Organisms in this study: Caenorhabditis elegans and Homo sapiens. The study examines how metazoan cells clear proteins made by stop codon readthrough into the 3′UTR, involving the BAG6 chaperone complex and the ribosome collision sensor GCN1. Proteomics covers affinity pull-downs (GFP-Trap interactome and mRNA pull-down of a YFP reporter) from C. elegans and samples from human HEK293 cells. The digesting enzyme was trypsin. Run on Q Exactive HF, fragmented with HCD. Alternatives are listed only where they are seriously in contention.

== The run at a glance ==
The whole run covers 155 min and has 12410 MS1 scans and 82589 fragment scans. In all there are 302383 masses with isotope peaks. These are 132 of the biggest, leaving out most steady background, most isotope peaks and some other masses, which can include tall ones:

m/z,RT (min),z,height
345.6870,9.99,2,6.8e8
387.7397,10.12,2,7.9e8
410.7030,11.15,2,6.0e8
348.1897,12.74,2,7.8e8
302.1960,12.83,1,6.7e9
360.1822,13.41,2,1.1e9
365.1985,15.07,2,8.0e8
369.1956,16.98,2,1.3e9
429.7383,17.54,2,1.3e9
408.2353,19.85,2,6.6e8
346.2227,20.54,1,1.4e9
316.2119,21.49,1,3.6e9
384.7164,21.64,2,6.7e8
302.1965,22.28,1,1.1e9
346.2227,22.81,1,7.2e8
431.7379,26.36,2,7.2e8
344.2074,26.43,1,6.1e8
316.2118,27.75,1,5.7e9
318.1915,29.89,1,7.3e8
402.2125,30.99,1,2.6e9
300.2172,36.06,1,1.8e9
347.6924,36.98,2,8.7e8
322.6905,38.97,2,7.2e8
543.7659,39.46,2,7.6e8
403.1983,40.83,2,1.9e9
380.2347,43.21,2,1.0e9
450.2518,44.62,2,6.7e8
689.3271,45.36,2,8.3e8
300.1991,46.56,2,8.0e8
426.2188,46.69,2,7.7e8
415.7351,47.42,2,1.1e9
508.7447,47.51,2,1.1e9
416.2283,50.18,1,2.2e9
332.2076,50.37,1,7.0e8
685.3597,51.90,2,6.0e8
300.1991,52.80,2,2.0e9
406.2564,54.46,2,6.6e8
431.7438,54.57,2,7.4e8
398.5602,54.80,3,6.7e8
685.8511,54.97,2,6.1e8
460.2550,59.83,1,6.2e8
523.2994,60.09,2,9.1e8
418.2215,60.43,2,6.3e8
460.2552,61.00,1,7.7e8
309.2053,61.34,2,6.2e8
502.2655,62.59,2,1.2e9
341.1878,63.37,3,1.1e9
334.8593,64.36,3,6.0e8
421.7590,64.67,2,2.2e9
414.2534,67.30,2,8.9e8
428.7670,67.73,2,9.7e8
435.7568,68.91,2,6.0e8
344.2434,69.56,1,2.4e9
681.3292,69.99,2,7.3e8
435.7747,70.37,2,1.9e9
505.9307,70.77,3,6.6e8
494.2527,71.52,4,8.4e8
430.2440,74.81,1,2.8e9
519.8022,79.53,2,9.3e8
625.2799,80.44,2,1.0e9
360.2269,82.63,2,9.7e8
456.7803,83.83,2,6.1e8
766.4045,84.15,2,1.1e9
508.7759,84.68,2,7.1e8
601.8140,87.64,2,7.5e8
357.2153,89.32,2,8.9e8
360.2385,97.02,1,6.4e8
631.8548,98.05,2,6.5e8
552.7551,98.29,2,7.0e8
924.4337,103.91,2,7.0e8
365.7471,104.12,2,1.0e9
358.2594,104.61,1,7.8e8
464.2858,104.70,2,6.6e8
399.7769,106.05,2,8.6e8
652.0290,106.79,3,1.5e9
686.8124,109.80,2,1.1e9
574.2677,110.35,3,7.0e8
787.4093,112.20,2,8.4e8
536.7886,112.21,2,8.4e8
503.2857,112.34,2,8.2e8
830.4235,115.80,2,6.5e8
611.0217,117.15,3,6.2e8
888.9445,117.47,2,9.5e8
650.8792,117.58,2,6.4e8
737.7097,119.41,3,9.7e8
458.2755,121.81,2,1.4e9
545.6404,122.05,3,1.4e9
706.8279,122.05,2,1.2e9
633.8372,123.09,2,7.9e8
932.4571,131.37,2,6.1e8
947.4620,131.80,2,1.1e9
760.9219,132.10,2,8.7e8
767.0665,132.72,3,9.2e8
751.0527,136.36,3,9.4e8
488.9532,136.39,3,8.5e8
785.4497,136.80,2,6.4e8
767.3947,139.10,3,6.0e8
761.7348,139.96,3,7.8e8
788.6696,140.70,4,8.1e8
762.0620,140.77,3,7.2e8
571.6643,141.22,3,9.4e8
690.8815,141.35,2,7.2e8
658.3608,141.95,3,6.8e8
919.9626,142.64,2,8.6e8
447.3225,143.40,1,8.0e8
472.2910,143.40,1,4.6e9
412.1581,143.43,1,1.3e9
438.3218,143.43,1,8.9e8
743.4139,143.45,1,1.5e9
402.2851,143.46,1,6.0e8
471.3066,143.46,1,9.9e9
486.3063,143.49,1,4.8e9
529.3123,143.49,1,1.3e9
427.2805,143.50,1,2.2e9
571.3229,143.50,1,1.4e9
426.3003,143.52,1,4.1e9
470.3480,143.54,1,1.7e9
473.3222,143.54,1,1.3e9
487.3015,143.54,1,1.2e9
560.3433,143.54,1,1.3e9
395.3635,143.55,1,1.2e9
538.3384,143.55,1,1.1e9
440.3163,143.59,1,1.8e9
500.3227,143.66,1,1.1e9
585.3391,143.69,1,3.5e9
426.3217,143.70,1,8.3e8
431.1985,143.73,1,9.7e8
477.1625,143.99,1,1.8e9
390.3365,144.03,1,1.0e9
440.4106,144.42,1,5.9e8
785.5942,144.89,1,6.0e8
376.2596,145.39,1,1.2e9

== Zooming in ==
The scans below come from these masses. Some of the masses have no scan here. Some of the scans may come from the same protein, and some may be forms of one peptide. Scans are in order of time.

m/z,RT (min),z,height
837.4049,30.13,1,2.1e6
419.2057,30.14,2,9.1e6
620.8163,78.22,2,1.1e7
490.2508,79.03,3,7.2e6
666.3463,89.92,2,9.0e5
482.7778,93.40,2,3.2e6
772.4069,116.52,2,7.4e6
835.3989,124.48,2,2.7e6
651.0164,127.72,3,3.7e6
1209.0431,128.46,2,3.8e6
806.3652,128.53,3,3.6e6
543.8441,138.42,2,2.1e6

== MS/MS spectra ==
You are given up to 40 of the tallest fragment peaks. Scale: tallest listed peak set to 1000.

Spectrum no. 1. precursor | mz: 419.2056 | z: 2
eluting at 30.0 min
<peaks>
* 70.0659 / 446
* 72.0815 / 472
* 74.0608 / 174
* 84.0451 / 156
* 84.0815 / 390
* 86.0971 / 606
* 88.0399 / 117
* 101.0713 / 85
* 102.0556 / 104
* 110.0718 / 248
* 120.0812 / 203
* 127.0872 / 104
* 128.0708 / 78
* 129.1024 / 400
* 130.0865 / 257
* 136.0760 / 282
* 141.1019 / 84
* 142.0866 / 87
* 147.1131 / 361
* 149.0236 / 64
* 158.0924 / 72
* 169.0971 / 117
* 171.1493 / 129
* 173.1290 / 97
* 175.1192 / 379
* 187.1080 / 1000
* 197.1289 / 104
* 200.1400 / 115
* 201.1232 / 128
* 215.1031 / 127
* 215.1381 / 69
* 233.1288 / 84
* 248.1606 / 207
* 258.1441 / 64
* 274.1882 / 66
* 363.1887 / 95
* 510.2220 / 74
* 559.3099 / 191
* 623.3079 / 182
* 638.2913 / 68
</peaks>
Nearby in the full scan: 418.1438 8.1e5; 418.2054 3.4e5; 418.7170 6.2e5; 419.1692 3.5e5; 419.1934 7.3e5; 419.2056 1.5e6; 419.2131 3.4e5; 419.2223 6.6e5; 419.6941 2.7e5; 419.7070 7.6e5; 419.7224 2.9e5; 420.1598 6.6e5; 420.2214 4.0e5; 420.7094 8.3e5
Putative IDs:
#1 DVLM[Oxidation]DTK (90%)
What each peak is:
a2 187.11
imm L/I 86.10
imm V 72.08
y1-H2O 129.10
imm K-NH3 84.08
y1 147.11
y1-NH3 130.09
y2 248.16
y5-CH4SO 559.31
y5 623.31
imm T 74.06
b2 215.10
a1 88.04
y3 363.19
y4 510.22

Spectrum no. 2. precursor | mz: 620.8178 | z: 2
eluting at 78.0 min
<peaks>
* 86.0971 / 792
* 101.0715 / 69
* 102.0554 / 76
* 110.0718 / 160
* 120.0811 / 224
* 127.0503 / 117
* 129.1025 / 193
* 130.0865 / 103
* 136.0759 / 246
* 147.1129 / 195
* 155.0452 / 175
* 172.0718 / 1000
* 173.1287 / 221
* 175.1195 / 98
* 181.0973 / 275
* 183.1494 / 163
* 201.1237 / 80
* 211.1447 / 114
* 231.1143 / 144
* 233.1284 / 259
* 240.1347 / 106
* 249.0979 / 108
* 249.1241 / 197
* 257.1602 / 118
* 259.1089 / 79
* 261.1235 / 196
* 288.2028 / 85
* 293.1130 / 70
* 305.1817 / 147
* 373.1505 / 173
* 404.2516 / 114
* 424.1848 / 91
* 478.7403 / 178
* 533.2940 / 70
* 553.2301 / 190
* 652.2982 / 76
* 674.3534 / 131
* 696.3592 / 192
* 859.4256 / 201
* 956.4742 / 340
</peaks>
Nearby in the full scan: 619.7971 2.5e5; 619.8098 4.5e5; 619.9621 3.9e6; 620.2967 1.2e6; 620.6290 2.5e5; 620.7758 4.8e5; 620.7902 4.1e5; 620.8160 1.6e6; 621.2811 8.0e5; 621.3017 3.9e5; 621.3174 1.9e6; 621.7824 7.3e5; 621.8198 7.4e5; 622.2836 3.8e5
Putative IDs:
#1 GNIPYYEVSAK (99%)
What each peak is:
b2 172.07
imm L/I 86.10
y8 956.47
int PY-CO 233.13
imm Y 136.08
y7 859.43
int PY 261.12
y1 147.11
y1-H2O 129.10
y6 696.36
int PYYE 553.23
y8^2 478.74
b2-NH3 155.05
int IP-CO 183.15
y3 305.18
a3 257.16
int IP 211.14
y4 404.25
y1-NH3 130.09
int PYY 424.18
y2-NH3 201.12
int PYYEV 652.30
imm E 102.06
int YE 293.11
y5 533.29

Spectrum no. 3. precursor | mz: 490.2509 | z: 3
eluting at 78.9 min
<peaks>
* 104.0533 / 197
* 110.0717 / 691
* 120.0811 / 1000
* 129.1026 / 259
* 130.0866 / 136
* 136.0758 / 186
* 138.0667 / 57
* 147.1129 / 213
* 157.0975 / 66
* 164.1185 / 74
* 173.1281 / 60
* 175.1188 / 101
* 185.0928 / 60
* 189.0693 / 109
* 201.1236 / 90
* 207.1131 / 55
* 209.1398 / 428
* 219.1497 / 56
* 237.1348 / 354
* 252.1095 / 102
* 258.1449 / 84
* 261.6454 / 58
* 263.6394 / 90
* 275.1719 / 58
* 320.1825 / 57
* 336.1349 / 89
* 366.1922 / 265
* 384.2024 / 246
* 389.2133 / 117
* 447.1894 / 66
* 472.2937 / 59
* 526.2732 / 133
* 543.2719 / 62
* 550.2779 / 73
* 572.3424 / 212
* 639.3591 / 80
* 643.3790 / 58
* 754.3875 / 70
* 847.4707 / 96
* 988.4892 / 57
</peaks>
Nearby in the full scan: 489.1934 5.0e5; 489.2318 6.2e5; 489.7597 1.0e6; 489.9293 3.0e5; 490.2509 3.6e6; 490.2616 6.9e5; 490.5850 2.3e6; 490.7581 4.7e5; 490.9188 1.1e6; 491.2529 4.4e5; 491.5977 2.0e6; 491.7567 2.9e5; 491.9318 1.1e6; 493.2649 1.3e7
Putative IDs:
#1 HVFPSFDLHNQK (99%)
What each peak is:
imm F 120.08
imm H 110.07
a2 209.14
b2 237.13
b3-H2O 366.19
y1-H2O 129.10
b3 384.20
y1 147.11
y1-NH3 130.09
y4 526.27
y3 389.21
int HN 252.11
y4^2 263.64
y2-NH3 258.14
y5 639.36
b5-H2O 550.28
y6 754.39
int PSFD 447.19
int PS-CO 157.10
y9^2 543.27
int PS 185.09
y2 275.17
y5^2 320.18
y8 988.49
Likely also present: MGFAPSLQK (2+, m/z 489.76): b2 189.07, b3 336.13, y5 572.34, y6 643.38, y8 847.47

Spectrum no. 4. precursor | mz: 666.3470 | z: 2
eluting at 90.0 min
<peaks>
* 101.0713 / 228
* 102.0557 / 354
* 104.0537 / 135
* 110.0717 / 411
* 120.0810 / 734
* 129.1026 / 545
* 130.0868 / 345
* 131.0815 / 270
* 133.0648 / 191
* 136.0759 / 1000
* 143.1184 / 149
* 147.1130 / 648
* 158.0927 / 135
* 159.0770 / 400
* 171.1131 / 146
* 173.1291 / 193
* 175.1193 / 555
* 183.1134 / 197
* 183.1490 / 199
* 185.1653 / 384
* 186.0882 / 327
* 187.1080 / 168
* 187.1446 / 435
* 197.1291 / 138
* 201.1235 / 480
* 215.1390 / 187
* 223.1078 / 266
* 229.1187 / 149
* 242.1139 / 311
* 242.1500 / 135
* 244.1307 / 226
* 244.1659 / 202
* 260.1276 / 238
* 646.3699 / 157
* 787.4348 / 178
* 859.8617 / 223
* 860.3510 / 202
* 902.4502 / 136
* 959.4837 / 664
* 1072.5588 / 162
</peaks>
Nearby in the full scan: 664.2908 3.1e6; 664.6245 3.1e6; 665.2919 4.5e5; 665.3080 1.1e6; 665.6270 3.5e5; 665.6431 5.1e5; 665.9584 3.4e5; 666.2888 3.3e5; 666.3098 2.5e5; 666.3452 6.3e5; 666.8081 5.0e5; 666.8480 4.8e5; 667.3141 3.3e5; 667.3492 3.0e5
Putative IDs:
#1 SATLGDEEIQLR (99%)
What each peak is:
y8 959.48
y1 175.12
b2 159.08
imm E 102.06
b3-H2O 242.11
a2 131.08
b3 260.13
imm Q 101.07
y6 787.43
y9 1072.56
y7 902.45
y1-NH3 158.09

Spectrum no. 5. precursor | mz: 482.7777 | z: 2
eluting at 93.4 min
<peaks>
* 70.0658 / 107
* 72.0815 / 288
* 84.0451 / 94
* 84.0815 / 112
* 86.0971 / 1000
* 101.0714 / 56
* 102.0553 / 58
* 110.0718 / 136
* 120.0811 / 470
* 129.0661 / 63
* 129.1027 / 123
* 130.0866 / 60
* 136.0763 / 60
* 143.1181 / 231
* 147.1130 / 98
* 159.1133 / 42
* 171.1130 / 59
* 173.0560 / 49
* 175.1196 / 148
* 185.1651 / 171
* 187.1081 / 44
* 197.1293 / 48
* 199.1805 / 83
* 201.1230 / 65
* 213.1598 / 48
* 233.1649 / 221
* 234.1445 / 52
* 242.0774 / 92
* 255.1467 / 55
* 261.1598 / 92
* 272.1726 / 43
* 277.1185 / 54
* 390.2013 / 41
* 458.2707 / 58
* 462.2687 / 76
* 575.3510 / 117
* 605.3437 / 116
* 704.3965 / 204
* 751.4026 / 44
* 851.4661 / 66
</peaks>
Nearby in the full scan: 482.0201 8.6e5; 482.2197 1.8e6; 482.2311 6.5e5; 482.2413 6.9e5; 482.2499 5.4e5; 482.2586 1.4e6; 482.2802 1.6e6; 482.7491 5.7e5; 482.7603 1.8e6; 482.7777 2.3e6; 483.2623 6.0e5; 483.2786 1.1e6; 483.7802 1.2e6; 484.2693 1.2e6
Putative IDs:
#1 IFEIVTSR (99%)
What each peak is:
imm L/I 86.10
imm F 120.08
imm V 72.08
a2 233.16
y6 704.40
int IV-CO 185.17
y1 175.12
y5 575.35
imm E-H2O 84.05
b2 261.16
y4 462.27
y7 851.47
int VT 201.12
imm E 102.06
int FE 277.12
int IV 213.16
b3 390.20

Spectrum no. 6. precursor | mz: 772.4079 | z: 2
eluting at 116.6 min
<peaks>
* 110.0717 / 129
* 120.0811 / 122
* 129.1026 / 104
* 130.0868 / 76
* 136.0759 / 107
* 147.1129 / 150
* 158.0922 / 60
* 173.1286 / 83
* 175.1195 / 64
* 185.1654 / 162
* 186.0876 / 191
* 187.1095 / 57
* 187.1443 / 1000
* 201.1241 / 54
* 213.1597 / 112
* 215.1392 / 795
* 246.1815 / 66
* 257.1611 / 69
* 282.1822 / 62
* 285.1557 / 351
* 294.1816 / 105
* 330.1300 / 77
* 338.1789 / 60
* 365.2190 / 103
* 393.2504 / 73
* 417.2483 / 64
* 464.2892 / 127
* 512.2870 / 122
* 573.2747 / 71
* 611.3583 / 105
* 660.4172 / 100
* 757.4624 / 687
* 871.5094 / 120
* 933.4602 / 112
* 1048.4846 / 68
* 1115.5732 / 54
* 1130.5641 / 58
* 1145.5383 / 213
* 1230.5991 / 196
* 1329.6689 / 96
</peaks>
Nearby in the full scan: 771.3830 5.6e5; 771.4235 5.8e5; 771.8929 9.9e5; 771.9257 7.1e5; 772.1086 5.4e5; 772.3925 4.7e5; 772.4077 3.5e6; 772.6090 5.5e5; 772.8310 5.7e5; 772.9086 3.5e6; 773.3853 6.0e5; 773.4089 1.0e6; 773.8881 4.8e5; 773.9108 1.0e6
Putative IDs:
#1 TLVDDENPPVAFVK (99%)
What each peak is:
a2 187.14
b2 215.14
y7 757.46
y11 1230.60
int LV-CO 185.17
y1 147.11
y4 464.29
imm F 120.08
int PPVAF 512.29
y8 871.51
int LV 213.16
int PPVAFV 611.36
int PPV 294.18
y1-H2O 129.10
int PPVA 365.22
y12 1329.67
int VDD 330.13
y1-NH3 130.09
y3 393.25
y2 246.18
int VAFV 417.25
y10 1115.57

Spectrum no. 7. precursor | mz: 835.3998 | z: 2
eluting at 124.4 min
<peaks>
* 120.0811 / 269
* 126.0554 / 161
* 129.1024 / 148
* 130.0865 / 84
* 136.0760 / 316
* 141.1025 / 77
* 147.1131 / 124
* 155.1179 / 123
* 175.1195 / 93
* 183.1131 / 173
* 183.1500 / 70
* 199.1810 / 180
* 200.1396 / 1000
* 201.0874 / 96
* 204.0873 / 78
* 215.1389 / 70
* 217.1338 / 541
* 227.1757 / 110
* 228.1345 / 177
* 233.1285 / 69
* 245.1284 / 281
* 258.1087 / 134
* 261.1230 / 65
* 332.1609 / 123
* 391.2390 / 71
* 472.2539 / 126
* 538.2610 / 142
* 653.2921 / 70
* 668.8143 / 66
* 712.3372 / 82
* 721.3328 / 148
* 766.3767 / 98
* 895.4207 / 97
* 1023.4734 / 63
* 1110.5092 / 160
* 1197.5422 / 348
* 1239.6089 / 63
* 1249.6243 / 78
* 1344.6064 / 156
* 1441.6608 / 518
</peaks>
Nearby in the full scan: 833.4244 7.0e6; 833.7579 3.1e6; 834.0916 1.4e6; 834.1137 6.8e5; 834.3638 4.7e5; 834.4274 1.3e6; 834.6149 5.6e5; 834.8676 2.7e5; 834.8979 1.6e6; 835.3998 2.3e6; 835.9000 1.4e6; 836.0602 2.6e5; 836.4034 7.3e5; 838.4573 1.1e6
Putative IDs:
#1 AEGYPWVNIYNSEK (85%)
#2 another sequence or form (15%)
What each peak is:
imm Y 136.08
y1-H2O 129.10
b3 258.11
y1 147.11
b2 201.09
y1-NH3 130.09
y10 1249.62

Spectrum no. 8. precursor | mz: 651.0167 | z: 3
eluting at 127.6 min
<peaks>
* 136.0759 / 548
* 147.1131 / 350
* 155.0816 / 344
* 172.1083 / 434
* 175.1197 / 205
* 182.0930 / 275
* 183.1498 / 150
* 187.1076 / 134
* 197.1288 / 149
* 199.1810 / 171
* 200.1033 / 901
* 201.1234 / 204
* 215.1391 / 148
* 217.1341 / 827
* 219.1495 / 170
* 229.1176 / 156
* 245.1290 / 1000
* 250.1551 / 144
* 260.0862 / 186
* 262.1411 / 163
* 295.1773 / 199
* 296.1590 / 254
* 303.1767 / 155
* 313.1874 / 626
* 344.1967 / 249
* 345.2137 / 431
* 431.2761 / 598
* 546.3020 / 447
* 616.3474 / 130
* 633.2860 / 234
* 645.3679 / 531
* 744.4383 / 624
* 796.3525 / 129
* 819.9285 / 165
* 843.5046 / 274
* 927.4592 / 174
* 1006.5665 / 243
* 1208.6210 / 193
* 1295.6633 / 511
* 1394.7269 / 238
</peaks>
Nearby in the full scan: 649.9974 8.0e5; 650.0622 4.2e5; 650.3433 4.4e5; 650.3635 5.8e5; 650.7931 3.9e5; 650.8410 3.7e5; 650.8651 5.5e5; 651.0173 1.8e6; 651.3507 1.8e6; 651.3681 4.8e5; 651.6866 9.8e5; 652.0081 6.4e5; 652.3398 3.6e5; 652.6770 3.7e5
Putative IDs:
#1 QAIPFVSSDYVVVDAGRK (99%)
What each peak is:
int PF 245.13
b2 200.10
int PF-CO 217.13
b3 313.19
y7 744.44
y4 431.28
imm Y 136.08
y6 645.37
y12 1295.66
y5 546.30
a2 172.11
y1 147.11
b2-H2O 182.09
y8 843.50
b3-NH3 296.16
int PFV 344.20
y9 1006.57
y13 1394.73
int PFVSSD 633.29
b3-H2O 295.18
y11 1208.62
b9-H2O 927.46
y15^2 819.93
int VS 187.11

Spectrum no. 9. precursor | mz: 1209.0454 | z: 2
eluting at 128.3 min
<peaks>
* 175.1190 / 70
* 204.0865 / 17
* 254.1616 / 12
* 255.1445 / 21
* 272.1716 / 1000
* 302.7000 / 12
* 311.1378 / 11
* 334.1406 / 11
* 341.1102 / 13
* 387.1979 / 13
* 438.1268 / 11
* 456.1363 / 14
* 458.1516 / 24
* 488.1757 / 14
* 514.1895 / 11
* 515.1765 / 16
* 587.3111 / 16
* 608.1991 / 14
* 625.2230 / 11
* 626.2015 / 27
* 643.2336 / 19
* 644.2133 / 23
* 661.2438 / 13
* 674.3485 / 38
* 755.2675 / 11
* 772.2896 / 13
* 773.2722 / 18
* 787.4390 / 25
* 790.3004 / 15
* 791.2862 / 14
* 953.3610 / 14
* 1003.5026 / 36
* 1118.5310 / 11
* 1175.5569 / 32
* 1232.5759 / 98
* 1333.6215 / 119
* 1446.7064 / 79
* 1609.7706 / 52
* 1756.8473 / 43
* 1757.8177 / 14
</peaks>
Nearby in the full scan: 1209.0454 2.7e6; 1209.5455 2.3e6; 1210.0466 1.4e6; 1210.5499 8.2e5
Putative IDs:
#1 STDGNGEFYLTGGDSEISSIDPR (99%)
What each peak is:
y2 272.17
y13 1333.62
y12 1232.58
y14 1446.71
y1 175.12
y15 1609.77
y16 1756.85
y6 674.35
y9 1003.50
y11 1175.56
y7 787.44
b5-NH3 458.15
b7-NH3 644.21
y2-NH3 255.14
b7-H2O 643.23
b6-NH3 515.18
y5 587.31
b8-H2O 790.30
b8-NH3 791.29
b9-H2O 953.36
b7 661.24
y3 387.20
y2-H2O 254.16
int GEF 334.14
b6-H2O 514.19
y10 1118.53
int FY 311.14

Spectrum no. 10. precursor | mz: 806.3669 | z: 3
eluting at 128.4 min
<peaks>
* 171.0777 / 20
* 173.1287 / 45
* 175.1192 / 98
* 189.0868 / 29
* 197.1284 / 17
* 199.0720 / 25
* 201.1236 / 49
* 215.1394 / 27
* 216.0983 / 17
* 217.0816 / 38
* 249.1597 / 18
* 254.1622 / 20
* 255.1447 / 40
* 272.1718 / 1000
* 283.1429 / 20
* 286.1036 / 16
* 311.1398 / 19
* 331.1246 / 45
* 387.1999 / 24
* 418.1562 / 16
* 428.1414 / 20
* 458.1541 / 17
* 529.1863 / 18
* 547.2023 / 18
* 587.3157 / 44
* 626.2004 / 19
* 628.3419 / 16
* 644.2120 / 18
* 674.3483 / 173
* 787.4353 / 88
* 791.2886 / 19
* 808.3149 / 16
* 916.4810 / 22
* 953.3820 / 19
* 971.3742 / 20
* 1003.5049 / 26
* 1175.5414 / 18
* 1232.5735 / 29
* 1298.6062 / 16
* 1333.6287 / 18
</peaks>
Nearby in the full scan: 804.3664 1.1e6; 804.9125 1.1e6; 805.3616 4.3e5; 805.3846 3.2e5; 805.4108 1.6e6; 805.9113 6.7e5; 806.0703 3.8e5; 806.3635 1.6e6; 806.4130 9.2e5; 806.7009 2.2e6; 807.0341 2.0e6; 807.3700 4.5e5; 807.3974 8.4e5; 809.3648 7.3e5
Same neutral mass as scan 9, at another charge and at about the same time. Shared peaks include that scan's y3, y5, y6, y7, y9, y11, y12 and y13.
Putative IDs:
#1 STDGNGEFYLTGGDSEISSIDPR (99%)
What each peak is:
y2 272.17
y6 674.35
y1 175.12
y7 787.44
int IS 201.12
int IS-CO 173.13
int TGGD 331.12
y5 587.32
y2-NH3 255.14
int TD 217.08
y12 1232.57
b2 189.09
int LT 215.14
y9 1003.50
int TD-H2O 199.07
y3 387.20
y8 916.48
b2-H2O 171.08
b9 971.37
y2-H2O 254.16
int FY-CO 283.14
int FY 311.14
b8-NH3 791.29
y13 1333.63
b7-NH3 644.21
y11 1175.54
int LT-H2O 197.13
b5-NH3 458.15
int TGG 216.10
b3-H2O 286.10
b8 808.31

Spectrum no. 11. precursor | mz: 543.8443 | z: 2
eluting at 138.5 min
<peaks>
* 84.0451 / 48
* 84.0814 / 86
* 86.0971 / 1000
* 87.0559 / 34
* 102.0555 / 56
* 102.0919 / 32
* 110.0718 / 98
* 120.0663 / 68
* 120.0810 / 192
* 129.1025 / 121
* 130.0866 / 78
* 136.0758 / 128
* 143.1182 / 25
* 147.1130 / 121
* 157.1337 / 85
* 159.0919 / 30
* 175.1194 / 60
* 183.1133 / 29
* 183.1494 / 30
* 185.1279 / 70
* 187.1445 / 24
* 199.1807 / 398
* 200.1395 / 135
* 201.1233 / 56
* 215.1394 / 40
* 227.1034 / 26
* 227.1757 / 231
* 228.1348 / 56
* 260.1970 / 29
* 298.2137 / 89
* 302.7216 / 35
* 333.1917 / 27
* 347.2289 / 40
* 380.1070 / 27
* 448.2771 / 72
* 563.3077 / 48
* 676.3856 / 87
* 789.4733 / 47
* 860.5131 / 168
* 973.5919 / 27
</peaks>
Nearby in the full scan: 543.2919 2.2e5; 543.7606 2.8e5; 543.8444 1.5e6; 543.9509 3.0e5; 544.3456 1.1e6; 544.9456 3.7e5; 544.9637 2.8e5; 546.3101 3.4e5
Putative IDs:
#1 LLALLDTSLK (99%)
What each peak is:
imm L/I 86.10
a2 199.18
b2 227.18
y8 860.51
y1 147.11
y1-H2O 129.10
b3 298.21
y6 676.39
imm K-NH3 84.08
int LA-CO 157.13
y1-NH3 130.09
y4 448.28
int LA 185.13
int SL 201.12
y5 563.31
y7 789.47
y3 347.23
int SL-H2O 183.11
y2 260.20
y9 973.59

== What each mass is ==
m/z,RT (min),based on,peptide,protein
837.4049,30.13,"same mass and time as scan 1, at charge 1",DVLM[Oxidation]DTK,ttr-32
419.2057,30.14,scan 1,DVLM[Oxidation]DTK,ttr-32
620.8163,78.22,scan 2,GNIPYYEVSAK,rab-7
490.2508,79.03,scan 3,HVFPSFDLHNQK,mnp-1
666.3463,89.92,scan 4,SATLGDEEIQLR,lmd-3
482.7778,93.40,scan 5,IFEIVTSR,wdr-5.1
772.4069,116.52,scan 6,TLVDDENPPVAFVK,wdr-5.1
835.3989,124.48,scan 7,AEGYPWVNIYNSEK,lmd-3
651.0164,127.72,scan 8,QAIPFVSSDYVVVDAGRK,mnp-1
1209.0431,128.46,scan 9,STDGNGEFYLTGGDSEISSIDPR,ttr-32
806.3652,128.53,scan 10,STDGNGEFYLTGGDSEISSIDPR,ttr-32
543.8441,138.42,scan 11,LLALLDTSLK,Elongation factor-like 1 (O17944)

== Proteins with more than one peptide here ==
- Scans 1, 9 and 10: 2 peptides of Transthyretin-like family protein (ttr-32, Q95Y92). These scans cover residues 47-53 and 58-80 of its 139 residues.
- Scans 3 and 8: 2 peptides of Matrix non-peptidase homolog 1 (mnp-1, P46557). These scans cover residues 306-317 and 655-672 of its 781 residues.
- Scans 4 and 7: 2 peptides of Oxidation resistance protein 1 (lmd-3, H2L003). These scans cover residues 294-305 and 685-698 of its 840 residues.
- Scans 5 and 6: 2 peptides of WD repeat-containing protein wdr-5.1 (wdr-5.1, Q17963). These scans cover residues 155-162 and 250-263 of its 376 residues.